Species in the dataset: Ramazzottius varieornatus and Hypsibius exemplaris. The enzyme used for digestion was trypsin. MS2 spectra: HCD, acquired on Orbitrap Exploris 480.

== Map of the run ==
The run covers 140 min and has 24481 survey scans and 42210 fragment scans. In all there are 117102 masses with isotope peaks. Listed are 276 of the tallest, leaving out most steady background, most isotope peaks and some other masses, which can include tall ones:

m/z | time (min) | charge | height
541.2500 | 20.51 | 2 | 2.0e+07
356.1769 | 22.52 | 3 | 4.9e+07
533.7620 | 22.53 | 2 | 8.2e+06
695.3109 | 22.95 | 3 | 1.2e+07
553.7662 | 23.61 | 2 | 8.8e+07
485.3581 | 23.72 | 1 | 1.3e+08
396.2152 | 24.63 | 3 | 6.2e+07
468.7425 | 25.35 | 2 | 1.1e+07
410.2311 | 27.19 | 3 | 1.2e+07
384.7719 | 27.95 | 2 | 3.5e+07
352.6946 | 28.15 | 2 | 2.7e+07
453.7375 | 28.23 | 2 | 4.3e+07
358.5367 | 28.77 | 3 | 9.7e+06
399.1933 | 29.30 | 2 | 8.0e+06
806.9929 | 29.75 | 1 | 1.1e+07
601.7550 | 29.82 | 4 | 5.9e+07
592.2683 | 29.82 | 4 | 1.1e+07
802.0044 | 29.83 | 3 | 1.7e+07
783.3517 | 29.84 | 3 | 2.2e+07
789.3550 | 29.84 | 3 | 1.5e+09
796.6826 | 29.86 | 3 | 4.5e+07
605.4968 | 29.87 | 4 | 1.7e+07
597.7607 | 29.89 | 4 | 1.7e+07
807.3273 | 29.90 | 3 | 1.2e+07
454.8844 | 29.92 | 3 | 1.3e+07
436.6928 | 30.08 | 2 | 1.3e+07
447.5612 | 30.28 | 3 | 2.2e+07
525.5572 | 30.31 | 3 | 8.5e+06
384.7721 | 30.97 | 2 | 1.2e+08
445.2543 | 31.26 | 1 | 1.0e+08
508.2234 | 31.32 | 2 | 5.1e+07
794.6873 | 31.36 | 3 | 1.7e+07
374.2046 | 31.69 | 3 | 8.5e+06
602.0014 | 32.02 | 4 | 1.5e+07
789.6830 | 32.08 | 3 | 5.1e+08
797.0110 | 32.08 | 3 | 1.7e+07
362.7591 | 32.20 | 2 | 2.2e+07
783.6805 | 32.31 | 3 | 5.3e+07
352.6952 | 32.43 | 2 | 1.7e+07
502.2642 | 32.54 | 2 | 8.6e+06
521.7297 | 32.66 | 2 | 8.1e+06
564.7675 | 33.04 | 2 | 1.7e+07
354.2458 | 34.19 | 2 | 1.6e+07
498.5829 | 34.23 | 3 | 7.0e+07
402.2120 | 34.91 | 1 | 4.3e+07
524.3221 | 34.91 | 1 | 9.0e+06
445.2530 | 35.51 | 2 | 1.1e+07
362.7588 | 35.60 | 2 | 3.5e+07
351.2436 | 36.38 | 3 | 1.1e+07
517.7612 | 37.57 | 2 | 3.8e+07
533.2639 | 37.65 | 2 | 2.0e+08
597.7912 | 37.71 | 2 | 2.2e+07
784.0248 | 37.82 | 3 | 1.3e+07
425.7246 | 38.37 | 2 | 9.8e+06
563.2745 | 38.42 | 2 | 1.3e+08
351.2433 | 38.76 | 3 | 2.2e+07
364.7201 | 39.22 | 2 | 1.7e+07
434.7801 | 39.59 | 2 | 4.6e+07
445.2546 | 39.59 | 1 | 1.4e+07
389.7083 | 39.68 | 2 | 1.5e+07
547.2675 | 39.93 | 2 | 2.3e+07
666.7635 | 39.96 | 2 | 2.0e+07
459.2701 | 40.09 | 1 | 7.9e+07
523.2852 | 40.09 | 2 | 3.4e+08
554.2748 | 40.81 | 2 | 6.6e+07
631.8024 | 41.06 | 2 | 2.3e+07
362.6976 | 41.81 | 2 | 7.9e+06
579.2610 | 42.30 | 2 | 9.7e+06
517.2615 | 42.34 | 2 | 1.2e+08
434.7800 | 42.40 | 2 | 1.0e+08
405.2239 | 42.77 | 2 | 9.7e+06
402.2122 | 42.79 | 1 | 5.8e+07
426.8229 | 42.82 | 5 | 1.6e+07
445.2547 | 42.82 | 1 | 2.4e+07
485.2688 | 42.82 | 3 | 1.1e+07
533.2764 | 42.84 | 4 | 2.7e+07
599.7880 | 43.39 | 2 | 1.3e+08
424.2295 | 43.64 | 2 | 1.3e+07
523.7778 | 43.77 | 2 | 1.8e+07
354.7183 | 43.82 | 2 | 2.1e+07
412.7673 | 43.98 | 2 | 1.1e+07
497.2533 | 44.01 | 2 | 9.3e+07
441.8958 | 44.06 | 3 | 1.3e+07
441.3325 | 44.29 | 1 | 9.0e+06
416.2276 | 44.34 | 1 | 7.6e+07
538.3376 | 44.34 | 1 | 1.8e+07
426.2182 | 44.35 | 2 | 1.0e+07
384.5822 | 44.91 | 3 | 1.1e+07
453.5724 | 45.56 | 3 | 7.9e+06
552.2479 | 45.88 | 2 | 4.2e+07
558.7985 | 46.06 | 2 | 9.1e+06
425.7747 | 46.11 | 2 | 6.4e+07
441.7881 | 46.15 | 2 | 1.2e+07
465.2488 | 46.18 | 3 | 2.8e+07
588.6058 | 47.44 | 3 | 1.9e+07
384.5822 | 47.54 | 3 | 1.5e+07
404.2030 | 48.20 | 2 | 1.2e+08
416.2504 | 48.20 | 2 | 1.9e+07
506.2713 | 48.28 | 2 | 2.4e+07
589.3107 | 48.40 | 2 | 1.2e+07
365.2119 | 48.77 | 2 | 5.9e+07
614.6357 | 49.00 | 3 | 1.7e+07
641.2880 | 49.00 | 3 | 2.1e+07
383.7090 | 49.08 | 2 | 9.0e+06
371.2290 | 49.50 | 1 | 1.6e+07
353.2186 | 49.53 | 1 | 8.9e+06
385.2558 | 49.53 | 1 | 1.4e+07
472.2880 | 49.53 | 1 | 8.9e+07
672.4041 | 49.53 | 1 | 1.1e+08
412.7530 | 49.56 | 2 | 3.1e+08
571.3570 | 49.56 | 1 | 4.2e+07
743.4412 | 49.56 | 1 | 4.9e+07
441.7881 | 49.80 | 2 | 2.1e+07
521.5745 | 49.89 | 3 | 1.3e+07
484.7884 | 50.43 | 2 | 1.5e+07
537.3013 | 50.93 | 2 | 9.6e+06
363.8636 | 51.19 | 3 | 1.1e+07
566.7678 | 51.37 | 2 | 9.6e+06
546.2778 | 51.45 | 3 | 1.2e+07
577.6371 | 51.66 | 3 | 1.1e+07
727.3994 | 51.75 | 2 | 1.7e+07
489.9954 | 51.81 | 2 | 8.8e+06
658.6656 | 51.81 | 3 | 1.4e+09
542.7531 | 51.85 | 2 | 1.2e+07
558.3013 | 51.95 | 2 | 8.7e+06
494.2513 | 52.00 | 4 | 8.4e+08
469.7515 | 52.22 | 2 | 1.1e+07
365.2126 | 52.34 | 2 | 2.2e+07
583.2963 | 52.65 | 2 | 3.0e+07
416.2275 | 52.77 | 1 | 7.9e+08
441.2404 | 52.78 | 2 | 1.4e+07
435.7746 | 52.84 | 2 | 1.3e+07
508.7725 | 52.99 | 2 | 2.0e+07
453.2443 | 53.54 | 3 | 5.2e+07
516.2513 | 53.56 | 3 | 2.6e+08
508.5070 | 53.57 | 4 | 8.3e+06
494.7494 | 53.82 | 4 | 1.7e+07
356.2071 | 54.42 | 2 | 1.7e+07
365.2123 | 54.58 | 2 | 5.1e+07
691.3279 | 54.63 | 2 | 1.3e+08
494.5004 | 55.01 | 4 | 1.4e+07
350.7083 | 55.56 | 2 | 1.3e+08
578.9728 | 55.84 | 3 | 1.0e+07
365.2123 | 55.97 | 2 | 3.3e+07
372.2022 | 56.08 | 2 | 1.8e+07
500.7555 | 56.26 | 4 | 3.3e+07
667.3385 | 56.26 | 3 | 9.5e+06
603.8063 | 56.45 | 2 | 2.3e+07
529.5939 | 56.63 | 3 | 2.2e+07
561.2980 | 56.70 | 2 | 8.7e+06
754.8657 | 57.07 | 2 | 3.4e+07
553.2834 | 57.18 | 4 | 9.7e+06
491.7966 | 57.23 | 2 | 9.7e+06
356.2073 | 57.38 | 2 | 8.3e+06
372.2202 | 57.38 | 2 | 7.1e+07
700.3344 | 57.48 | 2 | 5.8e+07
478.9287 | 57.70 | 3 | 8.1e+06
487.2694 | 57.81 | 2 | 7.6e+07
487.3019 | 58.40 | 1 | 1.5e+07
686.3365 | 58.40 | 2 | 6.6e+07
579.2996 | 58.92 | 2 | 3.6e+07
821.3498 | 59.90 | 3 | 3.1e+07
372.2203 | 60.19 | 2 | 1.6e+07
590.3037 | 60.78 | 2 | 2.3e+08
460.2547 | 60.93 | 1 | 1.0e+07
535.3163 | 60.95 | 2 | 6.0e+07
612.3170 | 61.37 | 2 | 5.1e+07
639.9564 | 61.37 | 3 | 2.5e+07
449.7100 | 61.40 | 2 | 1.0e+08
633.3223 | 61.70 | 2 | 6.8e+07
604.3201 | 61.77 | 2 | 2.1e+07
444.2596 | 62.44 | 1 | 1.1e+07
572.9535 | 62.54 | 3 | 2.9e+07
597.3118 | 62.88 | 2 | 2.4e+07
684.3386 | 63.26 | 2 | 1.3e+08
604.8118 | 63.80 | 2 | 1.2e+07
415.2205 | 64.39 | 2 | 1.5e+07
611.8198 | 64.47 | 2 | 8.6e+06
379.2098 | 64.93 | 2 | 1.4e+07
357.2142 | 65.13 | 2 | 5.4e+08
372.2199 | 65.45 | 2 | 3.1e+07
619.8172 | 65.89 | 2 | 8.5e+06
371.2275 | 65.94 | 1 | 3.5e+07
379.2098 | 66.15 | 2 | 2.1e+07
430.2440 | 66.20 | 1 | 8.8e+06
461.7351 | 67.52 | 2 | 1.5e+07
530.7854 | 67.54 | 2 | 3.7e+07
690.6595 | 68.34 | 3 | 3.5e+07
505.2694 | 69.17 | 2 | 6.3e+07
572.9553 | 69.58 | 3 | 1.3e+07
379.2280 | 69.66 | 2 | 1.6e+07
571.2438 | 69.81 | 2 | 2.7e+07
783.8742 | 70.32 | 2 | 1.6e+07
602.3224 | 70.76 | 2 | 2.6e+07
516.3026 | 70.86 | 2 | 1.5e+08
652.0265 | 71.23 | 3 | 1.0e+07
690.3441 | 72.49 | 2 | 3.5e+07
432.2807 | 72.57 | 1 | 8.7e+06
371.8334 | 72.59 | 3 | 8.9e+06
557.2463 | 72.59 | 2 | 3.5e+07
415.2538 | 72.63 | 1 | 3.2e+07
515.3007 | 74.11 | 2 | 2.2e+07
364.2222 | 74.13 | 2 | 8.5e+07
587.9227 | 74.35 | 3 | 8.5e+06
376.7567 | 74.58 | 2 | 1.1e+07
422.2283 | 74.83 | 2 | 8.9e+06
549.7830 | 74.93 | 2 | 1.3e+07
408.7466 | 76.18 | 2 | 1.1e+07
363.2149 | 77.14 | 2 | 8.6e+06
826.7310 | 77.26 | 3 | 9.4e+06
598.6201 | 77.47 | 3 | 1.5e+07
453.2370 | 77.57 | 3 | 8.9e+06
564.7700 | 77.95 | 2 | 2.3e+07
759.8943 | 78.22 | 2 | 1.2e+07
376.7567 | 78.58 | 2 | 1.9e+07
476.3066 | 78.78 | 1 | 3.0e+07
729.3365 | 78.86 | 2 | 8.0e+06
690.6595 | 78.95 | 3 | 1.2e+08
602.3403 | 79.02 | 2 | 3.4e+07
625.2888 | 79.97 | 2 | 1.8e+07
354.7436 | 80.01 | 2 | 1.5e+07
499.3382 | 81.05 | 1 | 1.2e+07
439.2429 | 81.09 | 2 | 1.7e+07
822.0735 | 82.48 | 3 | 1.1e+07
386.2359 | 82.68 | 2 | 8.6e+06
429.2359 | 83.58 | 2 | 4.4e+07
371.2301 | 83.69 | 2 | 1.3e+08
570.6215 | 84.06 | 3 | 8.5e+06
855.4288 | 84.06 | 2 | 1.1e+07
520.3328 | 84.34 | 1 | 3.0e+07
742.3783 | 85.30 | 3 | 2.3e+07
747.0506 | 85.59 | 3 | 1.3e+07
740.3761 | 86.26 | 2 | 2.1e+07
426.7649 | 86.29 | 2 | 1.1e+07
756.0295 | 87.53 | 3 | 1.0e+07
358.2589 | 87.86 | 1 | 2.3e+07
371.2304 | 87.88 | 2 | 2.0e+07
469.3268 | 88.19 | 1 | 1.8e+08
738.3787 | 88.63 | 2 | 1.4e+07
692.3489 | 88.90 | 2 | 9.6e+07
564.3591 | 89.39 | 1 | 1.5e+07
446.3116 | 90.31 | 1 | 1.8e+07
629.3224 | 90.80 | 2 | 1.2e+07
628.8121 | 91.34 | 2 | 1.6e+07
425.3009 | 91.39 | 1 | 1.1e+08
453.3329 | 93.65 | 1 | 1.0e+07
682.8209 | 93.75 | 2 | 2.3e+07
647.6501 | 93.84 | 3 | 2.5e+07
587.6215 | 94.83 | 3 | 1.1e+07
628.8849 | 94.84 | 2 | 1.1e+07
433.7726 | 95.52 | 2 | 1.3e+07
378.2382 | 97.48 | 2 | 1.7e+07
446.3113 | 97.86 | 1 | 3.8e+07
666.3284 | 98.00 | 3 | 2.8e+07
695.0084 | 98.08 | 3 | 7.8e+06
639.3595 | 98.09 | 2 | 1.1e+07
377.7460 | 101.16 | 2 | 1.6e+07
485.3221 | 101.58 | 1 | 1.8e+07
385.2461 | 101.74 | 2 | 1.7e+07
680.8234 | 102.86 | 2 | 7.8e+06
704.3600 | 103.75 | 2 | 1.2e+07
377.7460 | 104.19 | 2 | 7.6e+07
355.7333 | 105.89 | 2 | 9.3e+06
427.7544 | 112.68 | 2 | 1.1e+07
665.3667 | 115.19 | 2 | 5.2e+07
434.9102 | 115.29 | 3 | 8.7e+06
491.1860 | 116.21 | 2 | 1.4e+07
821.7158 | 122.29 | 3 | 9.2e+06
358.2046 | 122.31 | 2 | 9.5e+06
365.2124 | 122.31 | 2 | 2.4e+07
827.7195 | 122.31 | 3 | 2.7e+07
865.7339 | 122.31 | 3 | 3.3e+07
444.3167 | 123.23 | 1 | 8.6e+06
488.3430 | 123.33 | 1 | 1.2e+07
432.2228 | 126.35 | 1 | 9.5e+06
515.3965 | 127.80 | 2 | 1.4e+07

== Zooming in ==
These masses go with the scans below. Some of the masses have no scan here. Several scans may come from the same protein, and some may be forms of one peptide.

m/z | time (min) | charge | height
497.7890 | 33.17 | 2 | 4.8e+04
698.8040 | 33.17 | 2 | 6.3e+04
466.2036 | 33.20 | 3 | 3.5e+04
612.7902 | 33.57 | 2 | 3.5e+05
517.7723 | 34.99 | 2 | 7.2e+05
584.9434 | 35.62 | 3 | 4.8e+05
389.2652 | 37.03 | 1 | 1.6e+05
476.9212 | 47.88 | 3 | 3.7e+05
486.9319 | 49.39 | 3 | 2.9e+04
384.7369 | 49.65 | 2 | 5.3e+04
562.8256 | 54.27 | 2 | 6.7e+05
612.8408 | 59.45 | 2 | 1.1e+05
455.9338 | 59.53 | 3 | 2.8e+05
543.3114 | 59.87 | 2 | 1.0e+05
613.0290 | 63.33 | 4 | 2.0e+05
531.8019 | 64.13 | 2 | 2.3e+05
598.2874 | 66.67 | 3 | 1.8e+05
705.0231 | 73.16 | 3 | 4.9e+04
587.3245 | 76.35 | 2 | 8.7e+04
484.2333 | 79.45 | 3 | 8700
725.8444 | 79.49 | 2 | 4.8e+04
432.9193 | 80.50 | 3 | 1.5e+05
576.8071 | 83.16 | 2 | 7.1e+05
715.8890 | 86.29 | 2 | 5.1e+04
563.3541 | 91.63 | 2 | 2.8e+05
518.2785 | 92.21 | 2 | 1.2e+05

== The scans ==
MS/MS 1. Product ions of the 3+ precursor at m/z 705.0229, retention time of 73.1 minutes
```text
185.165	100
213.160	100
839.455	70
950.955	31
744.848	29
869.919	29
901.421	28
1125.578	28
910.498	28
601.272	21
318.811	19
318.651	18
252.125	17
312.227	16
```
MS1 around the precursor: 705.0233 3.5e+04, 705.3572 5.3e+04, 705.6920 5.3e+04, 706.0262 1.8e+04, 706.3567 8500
Putative peptide: IVVAGGQESM[Oxidation]SQAPHCLTLR
Confidence: 90%
Peak assignments:
- a_2, 185.17
- b_2, 213.16
- b_3, 312.23
- y_13++, 744.85
- y_7, 839.46
- y_17++, 901.42
- y_8, 910.50
- y_18++, 950.96
- y_10, 1125.58

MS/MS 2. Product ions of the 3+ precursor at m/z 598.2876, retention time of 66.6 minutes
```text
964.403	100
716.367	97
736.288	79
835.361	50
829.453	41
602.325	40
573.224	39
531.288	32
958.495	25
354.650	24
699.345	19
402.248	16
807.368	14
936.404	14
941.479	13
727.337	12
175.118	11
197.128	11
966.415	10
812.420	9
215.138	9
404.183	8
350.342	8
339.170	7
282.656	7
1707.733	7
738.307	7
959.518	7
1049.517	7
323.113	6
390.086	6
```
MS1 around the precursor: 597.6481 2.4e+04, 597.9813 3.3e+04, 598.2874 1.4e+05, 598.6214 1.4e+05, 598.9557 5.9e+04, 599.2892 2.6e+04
Putative peptide: ADRDDYVEINAENLR
Confidence: 99%
Peak assignments:
- y_1, 175.12
- y_3, 402.25
- y_4, 531.29
- b_5, 573.22
- y_5, 602.33
- y_6-NH3, 699.35
- y_6, 716.37
- b_6, 736.29
- a_7, 807.37
- y_7-NH3, 812.42
- y_7, 829.45
- b_7, 835.36
- a_8, 936.40
- y_8-NH3, 941.48
- y_8, 958.50
- b_8, 964.40

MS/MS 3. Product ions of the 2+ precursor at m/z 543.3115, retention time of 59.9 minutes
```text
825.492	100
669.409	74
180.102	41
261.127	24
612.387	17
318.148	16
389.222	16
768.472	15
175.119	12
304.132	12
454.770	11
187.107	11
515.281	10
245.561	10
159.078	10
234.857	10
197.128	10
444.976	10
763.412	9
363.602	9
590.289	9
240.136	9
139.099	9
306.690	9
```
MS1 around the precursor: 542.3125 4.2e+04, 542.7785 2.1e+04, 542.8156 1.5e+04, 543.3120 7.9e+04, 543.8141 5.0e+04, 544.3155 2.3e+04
Putative peptide: IM[Oxidation]GVGPVGAIR
Confidence: 99%
Peak assignments:
- y_1, 175.12
- b_2-CH4SO, 197.13
- b_2, 261.13
- M[Oxidation]GV internal, 304.13
- y_6++, 306.69
- b_3, 318.15
- y_6, 612.39
- y_7, 669.41
- y_8, 768.47
- y_9, 825.49

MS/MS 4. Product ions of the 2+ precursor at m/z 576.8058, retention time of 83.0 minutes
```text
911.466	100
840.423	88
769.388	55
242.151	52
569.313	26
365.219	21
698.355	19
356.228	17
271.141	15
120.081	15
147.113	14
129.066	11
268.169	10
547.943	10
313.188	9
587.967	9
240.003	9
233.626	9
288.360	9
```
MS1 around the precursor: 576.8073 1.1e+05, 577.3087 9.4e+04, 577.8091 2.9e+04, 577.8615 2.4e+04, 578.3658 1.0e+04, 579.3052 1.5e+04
Putative peptide: AGIAAAEGFFAK
Confidence: 99%
Peak assignments:
- immonium F, 120.08
- b_2, 129.07
- y_1, 147.11
- b_3, 242.15
- b_4, 313.19
- y_3, 365.22
- y_5, 569.31
- y_6, 698.36
- y_7, 769.39
- y_8, 840.42
- y_9, 911.47

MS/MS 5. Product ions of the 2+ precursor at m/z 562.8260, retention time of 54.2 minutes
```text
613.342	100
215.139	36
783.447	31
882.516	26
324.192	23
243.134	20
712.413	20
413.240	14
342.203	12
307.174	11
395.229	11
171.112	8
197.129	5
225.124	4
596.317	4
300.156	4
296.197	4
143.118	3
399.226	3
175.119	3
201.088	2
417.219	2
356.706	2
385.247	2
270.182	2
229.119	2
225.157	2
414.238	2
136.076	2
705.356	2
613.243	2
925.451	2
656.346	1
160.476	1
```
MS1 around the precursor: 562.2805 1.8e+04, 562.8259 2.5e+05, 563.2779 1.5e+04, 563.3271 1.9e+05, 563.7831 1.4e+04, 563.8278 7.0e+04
Putative peptide: EIVAVPVQNR
Confidence: 99%
Peak assignments:
- VA-CO internal, 143.12
- VA internal, 171.11
- y_1, 175.12
- VP internal, 197.13
- a_2, 215.14
- b_2-H2O, 225.12
- b_2, 243.13
- VAV internal, 270.18
- VPV internal, 296.20
- y_5++, 307.17
- b_3-H2O, 324.19
- b_3, 342.20
- y_6++, 356.71
- a_4, 385.25
- b_4-H2O, 395.23
- b_4, 413.24
- y_3, 417.22
- y_5-NH3, 596.32
- y_5, 613.34
- y_6, 712.41
- y_7, 783.45
- y_8, 882.52

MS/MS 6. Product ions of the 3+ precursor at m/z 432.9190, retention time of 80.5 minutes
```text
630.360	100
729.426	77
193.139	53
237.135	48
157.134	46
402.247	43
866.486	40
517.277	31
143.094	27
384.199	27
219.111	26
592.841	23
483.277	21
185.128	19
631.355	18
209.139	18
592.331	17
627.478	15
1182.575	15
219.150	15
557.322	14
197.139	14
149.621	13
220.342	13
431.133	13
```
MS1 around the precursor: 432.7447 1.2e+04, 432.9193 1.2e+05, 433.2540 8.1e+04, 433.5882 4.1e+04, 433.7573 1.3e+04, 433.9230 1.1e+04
Putative peptide: LAFVHVIDGGLR
Confidence: 99%
Peak assignments:
- a_2, 157.13
- b_2, 185.13
- VH-CO internal, 209.14
- AF internal, 219.11
- VH internal, 237.14
- y_4, 402.25
- y_9++, 483.28
- y_5, 517.28
- y_11++, 592.33
- y_6, 630.36
- y_7, 729.43
- y_8, 866.49

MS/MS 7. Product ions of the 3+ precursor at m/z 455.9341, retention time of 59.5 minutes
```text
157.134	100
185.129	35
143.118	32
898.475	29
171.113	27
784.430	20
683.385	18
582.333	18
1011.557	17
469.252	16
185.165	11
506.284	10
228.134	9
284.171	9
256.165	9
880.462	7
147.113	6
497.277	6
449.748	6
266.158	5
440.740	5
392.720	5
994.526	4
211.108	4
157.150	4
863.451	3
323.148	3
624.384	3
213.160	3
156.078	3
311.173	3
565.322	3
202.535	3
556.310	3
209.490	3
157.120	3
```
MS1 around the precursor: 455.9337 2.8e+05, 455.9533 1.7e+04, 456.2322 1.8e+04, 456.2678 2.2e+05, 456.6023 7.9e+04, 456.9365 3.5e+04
Putative peptide: ALAVLNTTLGQHK
Confidence: 99%
Peak assignments:
- AV-CO internal, 143.12
- y_1, 147.11
- a_2, 157.13
- AV internal, 171.11
- b_2, 185.13
- VL-CO internal, 185.17
- VL internal, 213.16
- LN internal, 228.13
- b_3, 256.17
- y_2, 284.17
- GQH internal, 323.15
- y_7++, 392.72
- y_8-H2O++, 440.74
- y_4, 469.25
- y_9-H2O++, 497.28
- y_9++, 506.28
- y_5, 582.33
- y_6, 683.39
- y_7, 784.43
- y_8-H2O, 880.46
- y_8, 898.48
- y_9-NH3, 994.53
- y_9, 1011.56

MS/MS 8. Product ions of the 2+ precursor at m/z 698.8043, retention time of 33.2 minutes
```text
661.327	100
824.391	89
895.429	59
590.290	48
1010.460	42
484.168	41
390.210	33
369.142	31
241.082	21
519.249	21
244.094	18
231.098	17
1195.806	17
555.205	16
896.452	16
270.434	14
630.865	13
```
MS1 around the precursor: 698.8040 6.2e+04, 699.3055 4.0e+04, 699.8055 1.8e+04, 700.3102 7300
Putative peptide: EEQDAYAAESQR
Confidence: 99%
Peak assignments:
- a_2, 231.10
- b_2-H2O, 241.08
- QD internal, 244.09
- b_3-H2O, 369.14
- y_3, 390.21
- b_4-H2O, 484.17
- y_4, 519.25
- b_5-H2O, 555.21
- y_5, 590.29
- y_6, 661.33
- y_7, 824.39
- y_8, 895.43
- y_9, 1010.46

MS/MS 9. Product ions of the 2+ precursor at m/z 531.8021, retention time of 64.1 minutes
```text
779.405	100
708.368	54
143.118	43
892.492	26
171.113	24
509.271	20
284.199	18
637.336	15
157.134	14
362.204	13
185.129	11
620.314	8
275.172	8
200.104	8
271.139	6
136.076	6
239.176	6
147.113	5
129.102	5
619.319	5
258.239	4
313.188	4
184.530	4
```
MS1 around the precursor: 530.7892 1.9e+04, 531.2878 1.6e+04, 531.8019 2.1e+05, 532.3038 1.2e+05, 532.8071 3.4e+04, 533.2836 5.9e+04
Putative peptide: GLIAAQFSGAK
Confidence: 99%
Peak assignments:
- y_1-H2O, 129.10
- a_2, 143.12
- y_1, 147.11
- IA-CO internal, 157.13
- b_2, 171.11
- IA internal, 185.13
- AQ internal, 200.10
- AAQ internal, 271.14
- y_3, 275.17
- b_3, 284.20
- y_4, 362.20
- y_5, 509.27
- y_6-H2O, 619.32
- y_6-NH3, 620.31
- y_6, 637.34
- y_7, 708.37
- y_8, 779.41
- y_9, 892.49

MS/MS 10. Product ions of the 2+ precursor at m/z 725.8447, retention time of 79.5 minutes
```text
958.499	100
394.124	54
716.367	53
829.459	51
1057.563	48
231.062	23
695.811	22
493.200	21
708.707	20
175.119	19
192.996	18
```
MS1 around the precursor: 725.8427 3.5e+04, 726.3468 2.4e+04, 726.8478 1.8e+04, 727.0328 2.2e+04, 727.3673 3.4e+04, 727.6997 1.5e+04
Against scan 2, the neutral mass is about 342.17 Da lighter. The peaks in common include scan 2's y_1, y_6, y_7 and y_8. Moved by the same mass: scan 2's b_5 to 231.06 (b_2 here), b_6 to 394.12 (b_3 here), b_7 to 493.20 (b_4 here).
Putative peptide: DDYVEINAENLR
Confidence: 99%
Peak assignments:
- y_1, 175.12
- b_2, 231.06
- b_3, 394.12
- b_4, 493.20
- y_6, 716.37
- y_7, 829.46
- y_8, 958.50
- y_9, 1057.56

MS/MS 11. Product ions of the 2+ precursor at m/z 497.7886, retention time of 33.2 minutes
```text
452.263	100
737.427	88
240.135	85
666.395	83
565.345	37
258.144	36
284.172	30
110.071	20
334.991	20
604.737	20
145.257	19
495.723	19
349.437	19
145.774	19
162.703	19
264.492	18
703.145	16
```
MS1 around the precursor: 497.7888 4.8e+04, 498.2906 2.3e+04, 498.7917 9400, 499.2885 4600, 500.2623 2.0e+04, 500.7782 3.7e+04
Putative peptide: GSLATLPAHK
Confidence: 99%
Peak assignments:
- immonium H, 110.07
- b_3-H2O, 240.14
- b_3, 258.14
- y_2, 284.17
- y_4, 452.26
- y_5, 565.35
- y_6, 666.40
- y_7, 737.43

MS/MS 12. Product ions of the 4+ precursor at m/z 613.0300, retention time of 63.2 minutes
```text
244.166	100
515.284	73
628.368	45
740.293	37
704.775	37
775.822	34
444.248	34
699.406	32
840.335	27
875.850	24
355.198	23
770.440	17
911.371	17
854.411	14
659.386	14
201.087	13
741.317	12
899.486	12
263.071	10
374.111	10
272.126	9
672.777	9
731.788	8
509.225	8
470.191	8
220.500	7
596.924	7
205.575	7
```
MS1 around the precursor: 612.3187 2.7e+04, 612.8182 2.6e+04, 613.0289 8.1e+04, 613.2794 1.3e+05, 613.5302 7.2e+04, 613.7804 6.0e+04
Putative peptide: KKEEDEEEEM[Oxidation]DAAEAALAAEPK
Confidence: 90%
Peak assignments:
- AE internal, 201.09
- y_2, 244.17
- M[Oxidation]D internal, 263.07
- AAE internal, 272.13
- y_3-H2O, 355.20
- y_4, 444.25
- b_11+++, 470.19
- b_8++, 509.23
- b_4, 515.28
- y_6, 628.37
- y_7, 699.41
- b_11++, 704.78
- b_12-NH3++, 731.79
- b_12++, 740.29
- y_8, 770.44
- b_13++, 775.82
- b_14++, 840.34
- b_15++, 875.85
- y_9, 899.49
- b_16++, 911.37

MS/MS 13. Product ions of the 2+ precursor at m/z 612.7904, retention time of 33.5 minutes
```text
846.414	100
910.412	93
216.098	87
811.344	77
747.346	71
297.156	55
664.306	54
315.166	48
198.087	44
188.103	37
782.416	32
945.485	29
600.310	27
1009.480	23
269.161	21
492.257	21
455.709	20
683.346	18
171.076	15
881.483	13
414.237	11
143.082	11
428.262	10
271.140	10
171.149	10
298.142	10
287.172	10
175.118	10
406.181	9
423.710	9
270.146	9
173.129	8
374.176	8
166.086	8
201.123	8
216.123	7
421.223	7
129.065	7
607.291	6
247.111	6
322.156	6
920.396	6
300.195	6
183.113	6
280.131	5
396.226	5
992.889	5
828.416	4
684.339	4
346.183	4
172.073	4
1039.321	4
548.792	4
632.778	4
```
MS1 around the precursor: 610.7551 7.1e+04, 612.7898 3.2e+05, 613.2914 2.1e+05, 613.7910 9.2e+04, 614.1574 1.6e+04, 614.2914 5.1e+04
Putative peptide: NTVVM[Oxidation]GDAVM[Oxidation]R
Confidence: 99%
Peak assignments:
- TV-CO internal, 173.13
- y_1, 175.12
- TV-H2O internal, 183.11
- a_2, 188.10
- b_2-H2O, 198.09
- TV internal, 201.12
- b_2, 216.10
- VM[Oxidation] internal, 247.11
- a_3, 287.17
- b_3-H2O, 297.16
- b_3-NH3, 298.14
- TVV internal, 300.20
- b_3, 315.17
- y_2, 322.16
- y_7-CH4SO++, 374.18
- b_4-H2O, 396.23
- y_7++, 406.18
- b_4, 414.24
- y_3, 421.22
- y_8-CH4SO++, 423.71
- y_4-CH4SO, 428.26
- y_8++, 455.71
- y_4, 492.26
- y_6-CH4SO, 600.31
- y_5, 607.29
- y_6, 664.31
- y_7-CH4SO, 747.35
- y_7, 811.34
- y_8-CH4SO, 846.41
- y_8, 910.41
- y_9-CH4SO, 945.49
- y_9, 1009.48

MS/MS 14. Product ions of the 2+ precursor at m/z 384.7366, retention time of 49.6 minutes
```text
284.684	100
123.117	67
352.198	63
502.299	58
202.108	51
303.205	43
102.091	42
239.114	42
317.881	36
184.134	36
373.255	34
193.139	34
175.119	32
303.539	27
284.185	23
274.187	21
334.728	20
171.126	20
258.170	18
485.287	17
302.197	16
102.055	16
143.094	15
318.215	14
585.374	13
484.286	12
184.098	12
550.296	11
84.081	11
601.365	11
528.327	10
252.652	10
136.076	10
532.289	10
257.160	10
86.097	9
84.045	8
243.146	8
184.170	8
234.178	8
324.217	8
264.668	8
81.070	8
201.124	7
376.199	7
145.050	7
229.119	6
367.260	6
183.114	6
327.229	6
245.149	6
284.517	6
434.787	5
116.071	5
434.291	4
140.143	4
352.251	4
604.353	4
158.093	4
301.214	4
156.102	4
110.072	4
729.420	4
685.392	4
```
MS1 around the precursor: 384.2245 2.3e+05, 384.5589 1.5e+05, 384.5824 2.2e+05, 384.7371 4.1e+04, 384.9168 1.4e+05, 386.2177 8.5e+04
Putative peptide: none found
Part of the spectrum fits: THIPTVEVVR, charge 3, m/z 384.22; its peaks: y_1 175.12, b_2 239.11, y_2 274.19, b_3 352.20, y_3 373.26, y_4 502.30, b_5 550.30, y_5 601.37

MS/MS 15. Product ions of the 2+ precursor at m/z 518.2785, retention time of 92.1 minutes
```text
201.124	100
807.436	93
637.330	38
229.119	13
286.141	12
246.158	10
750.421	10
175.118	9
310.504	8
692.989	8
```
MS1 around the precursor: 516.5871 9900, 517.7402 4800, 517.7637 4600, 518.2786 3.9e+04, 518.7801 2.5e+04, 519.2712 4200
Putative peptide: DIGLGEYLR
Confidence: 90%
Peak assignments:
- y_1, 175.12
- a_2, 201.12
- b_2, 229.12
- b_3, 286.14
- y_5, 637.33
- y_6, 750.42
- y_7, 807.44

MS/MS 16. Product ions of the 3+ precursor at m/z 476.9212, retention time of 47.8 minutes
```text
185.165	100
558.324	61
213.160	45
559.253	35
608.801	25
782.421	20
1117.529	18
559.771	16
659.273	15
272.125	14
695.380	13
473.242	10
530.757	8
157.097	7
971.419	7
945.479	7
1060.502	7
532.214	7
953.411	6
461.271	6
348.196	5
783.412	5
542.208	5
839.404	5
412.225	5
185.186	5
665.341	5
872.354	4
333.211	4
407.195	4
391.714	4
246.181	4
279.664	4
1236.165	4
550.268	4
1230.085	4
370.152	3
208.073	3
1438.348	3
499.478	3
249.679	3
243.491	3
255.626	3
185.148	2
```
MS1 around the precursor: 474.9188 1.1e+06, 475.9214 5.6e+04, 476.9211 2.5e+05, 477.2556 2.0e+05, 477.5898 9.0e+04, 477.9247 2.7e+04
Putative peptide: VLVGDYSHPGASVK
Confidence: 99%
Peak assignments:
- VG internal, 157.10
- a_2, 185.17
- b_2, 213.16
- y_2, 246.18
- VGD internal, 272.13
- y_6++, 279.66
- y_3, 333.21
- y_7++, 348.20
- y_8++, 391.71
- y_5, 461.27
- y_9++, 473.24
- y_10++, 530.76
- y_11-H2O++, 550.27
- y_6, 558.32
- y_12++, 608.80
- y_13++, 665.34
- y_7, 695.38
- y_8, 782.42
- y_9, 945.48
- y_10, 1060.50
- y_11, 1117.53

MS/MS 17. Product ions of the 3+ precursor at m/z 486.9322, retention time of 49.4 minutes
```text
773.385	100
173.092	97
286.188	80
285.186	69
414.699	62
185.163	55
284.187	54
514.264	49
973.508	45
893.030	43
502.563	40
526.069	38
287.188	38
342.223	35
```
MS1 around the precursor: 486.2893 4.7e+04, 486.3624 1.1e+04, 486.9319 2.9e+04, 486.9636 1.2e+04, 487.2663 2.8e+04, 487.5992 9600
Putative peptide: TALVTSISTAEHTK
Confidence: 90%
Peak assignments:
- b_2, 173.09
- y_4, 514.26
- y_7, 773.39
- y_9, 973.51

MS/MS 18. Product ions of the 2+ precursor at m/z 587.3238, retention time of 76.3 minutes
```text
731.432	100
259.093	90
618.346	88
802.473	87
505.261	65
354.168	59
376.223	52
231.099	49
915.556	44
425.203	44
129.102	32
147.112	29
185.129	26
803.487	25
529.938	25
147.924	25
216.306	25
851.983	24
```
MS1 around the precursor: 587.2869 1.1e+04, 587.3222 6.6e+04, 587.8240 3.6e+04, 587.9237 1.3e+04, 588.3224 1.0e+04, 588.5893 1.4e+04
Putative peptide: EELALLEASAK
Confidence: 99%
Peak assignments:
- y_1-H2O, 129.10
- y_1, 147.11
- LA internal, 185.13
- a_2, 231.10
- b_2, 259.09
- b_3-H2O, 354.17
- y_4, 376.22
- b_4-H2O, 425.20
- y_5, 505.26
- y_6, 618.35
- y_7, 731.43
- y_8, 802.47
- y_9, 915.56

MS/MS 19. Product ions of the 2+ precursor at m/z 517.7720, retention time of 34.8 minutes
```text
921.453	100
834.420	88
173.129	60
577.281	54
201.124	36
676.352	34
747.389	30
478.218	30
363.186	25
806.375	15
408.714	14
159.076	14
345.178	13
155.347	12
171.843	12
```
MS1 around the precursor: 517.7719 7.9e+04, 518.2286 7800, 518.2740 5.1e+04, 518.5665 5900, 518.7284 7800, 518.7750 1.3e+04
Putative peptide: ISSAVVDTDK
Confidence: 99%
Peak assignments:
- SA internal, 159.08
- a_2, 173.13
- b_2, 201.12
- y_3-H2O, 345.18
- y_3, 363.19
- y_8-H2O++, 408.71
- y_4, 478.22
- y_5, 577.28
- y_6, 676.35
- y_7, 747.39
- y_8, 834.42
- y_9, 921.45

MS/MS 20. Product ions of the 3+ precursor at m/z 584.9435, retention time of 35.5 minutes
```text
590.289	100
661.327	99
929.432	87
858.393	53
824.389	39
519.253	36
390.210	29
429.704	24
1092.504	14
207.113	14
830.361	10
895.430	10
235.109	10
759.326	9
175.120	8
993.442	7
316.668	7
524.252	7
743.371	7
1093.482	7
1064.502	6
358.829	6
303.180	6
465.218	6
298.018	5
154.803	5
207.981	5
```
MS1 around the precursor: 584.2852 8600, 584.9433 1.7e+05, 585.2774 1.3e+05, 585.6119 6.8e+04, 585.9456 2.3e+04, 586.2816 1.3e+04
Compared with scan 8, the neutral mass is about 356.21 Da heavier. The peaks in common include that scan's y_3, y_4, y_5, y_6, y_7 and y_8.
Putative peptide: VTREEQDAYAAESQR
Confidence: 99%
Peak assignments:
- y_1, 175.12
- AY-CO internal, 207.11
- AY internal, 235.11
- y_2, 303.18
- y_3, 390.21
- b_7++, 429.70
- b_8++, 465.22
- y_4, 519.25
- y_5, 590.29
- y_6, 661.33
- b_6, 743.37
- y_7, 824.39
- b_7, 858.39
- y_8, 895.43
- b_8, 929.43
- y_9-NH3, 993.44
- a_9, 1064.50
- b_9, 1092.50

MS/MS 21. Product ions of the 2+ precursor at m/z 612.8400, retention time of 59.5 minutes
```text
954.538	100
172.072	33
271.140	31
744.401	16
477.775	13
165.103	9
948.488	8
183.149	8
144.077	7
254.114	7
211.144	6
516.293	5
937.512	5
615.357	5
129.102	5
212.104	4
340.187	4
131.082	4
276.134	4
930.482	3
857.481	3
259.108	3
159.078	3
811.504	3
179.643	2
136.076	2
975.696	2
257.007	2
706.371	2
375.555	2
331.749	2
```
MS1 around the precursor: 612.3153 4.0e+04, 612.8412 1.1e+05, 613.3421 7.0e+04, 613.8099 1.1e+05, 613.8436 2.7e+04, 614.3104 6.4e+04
Putative peptide: NGVPIEVQVNR
Confidence: 99%
Peak assignments:
- a_2, 144.08
- b_2, 172.07
- PI-CO internal, 183.15
- PI internal, 211.14
- b_3-NH3, 254.11
- b_3, 271.14
- PIE internal, 340.19
- y_8++, 477.78
- y_4, 516.29
- y_5, 615.36
- y_6, 744.40
- y_7, 857.48
- y_8-NH3, 937.51
- y_8, 954.54

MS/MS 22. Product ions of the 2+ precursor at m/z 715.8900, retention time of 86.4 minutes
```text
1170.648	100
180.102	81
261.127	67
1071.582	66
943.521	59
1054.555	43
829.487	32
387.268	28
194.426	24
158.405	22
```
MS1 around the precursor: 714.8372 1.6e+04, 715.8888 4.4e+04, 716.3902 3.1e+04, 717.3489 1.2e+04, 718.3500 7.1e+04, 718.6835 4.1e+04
Putative peptide: IM[Oxidation]VQNIDDVLVR
Confidence: 90%
Peak assignments:
- b_2, 261.13
- y_3, 387.27
- y_8, 943.52
- y_9-NH3, 1054.56
- y_9, 1071.58
- y_10, 1170.65

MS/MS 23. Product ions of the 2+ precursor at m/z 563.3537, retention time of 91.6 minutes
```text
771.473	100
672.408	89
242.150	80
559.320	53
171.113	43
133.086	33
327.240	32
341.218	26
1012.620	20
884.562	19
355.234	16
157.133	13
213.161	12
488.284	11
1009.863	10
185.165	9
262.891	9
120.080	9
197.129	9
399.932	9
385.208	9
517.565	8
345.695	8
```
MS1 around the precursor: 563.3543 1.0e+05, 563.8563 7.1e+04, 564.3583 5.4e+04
Putative peptide: LGAIVIAEALR
Confidence: 99%
Peak assignments:
- b_2, 171.11
- IV-CO internal, 185.17
- IV internal, 213.16
- b_3, 242.15
- a_4, 327.24
- GAIV internal, 341.22
- b_4, 355.23
- IAEA internal, 385.21
- y_4, 488.28
- y_5, 559.32
- y_6, 672.41
- y_7, 771.47
- y_8, 884.56
- y_10, 1012.62

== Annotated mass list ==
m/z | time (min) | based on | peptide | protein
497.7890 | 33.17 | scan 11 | GSLATLPAHK | Acetyl-CoA acetyltransferase, cytosolic (A0A1W0X4B0)
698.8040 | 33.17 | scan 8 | EEQDAYAAESQR | Acetyl-CoA acetyltransferase, cytosolic (A0A1W0X4B0)
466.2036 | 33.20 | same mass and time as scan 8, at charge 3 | EEQDAYAAESQR | Acetyl-CoA acetyltransferase, cytosolic (A0A1W0X4B0)
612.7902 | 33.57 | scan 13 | NTVVM[Oxidation]GDAVM[Oxidation]R | Acetyl-CoA acetyltransferase, cytosolic (A0A1W0X4B0)
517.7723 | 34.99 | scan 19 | ISSAVVDTDK | Metalloendopeptidase (A0A1W0WDW9)
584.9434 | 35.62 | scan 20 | VTREEQDAYAAESQR | Acetyl-CoA acetyltransferase, cytosolic (A0A1W0X4B0)
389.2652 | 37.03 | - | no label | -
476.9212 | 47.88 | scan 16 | VLVGDYSHPGASVK | ribose-5-phosphate isomerase (A0A1W0W9N6)
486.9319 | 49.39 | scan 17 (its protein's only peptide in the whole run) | TALVTSISTAEHTK | DNA topoisomerase (A0A1W0WMC7) (rests on one peptide)
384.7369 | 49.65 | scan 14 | no label | -
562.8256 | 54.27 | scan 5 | EIVAVPVQNR | Acetyl-CoA acetyltransferase, cytosolic (A0A1W0X4B0)
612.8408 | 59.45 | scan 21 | NGVPIEVQVNR | ribose-5-phosphate isomerase (A0A1W0W9N6)
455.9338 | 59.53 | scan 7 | ALAVLNTTLGQHK | Elongation factor 1-gamma (A0A1W0WIP9)
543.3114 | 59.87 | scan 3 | IM[Oxidation]GVGPVGAIR | Acetyl-CoA acetyltransferase, cytosolic (A0A1W0X4B0)
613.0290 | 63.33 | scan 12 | KKEEDEEEEM[Oxidation]DAAEAALAAEPK | Elongation factor 1-gamma (A0A1W0WIP9)
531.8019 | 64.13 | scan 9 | GLIAAQFSGAK | Elongation factor 1-gamma (A0A1W0WIP9)
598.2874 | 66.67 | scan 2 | ADRDDYVEINAENLR | Metalloendopeptidase (A0A1W0WDW9)
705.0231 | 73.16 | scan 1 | IVVAGGQESM[Oxidation]SQAPHCLTLR | Acetyl-CoA acetyltransferase, cytosolic (A0A1W0X4B0)
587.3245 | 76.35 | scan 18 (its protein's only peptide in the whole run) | EELALLEASAK | Probable prefoldin subunit 6 (A0A1W0WPK9) (rests on one peptide)
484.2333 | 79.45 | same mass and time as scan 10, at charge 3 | DDYVEINAENLR | Metalloendopeptidase (A0A1W0WDW9)
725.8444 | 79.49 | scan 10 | DDYVEINAENLR | Metalloendopeptidase (A0A1W0WDW9)
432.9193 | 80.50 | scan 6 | LAFVHVIDGGLR | Elongation factor 1-gamma (A0A1W0WIP9)
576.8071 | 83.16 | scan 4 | AGIAAAEGFFAK | Acetyl-CoA acetyltransferase, cytosolic (A0A1W0X4B0)
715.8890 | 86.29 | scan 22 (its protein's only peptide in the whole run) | IM[Oxidation]VQNIDDVLVR | Vesicle-trafficking protein SEC22b (A0A1W0WIR3) (rests on one peptide)
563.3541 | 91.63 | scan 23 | LGAIVIAEALR | Acetyl-CoA acetyltransferase, cytosolic (A0A1W0X4B0)
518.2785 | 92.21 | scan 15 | DIGLGEYLR | ribose-5-phosphate isomerase (A0A1W0W9N6)

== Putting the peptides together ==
- Scans 1, 3, 4, 5, 8, 11, 13, 20 and 23: 9 peptides of Acetyl-CoA acetyltransferase, cytosolic (BV898_03824, A0A1W0X4B0). These scans cover residues 46-66, 136-166, 196-210, 212-233 and 313-323 of its 418 residues.
- Scans 2, 10 and 19: 3 peptides of Metalloendopeptidase (BV898_12338, A0A1W0WDW9). These scans cover residues 57-66 and 146-160 of its 237 residues.
- Scans 6, 7, 9 and 12: 4 peptides of Elongation factor 1-gamma (BV898_10720, A0A1W0WIP9). These scans cover residues 19-29, 138-150, 170-181 and 244-265 of its 493 residues.
- Scans 15, 16 and 21: 3 peptides of ribose-5-phosphate isomerase (BV898_13795, A0A1W0W9N6). These scans cover residues 48-56, 147-157 and 160-173 of its 262 residues.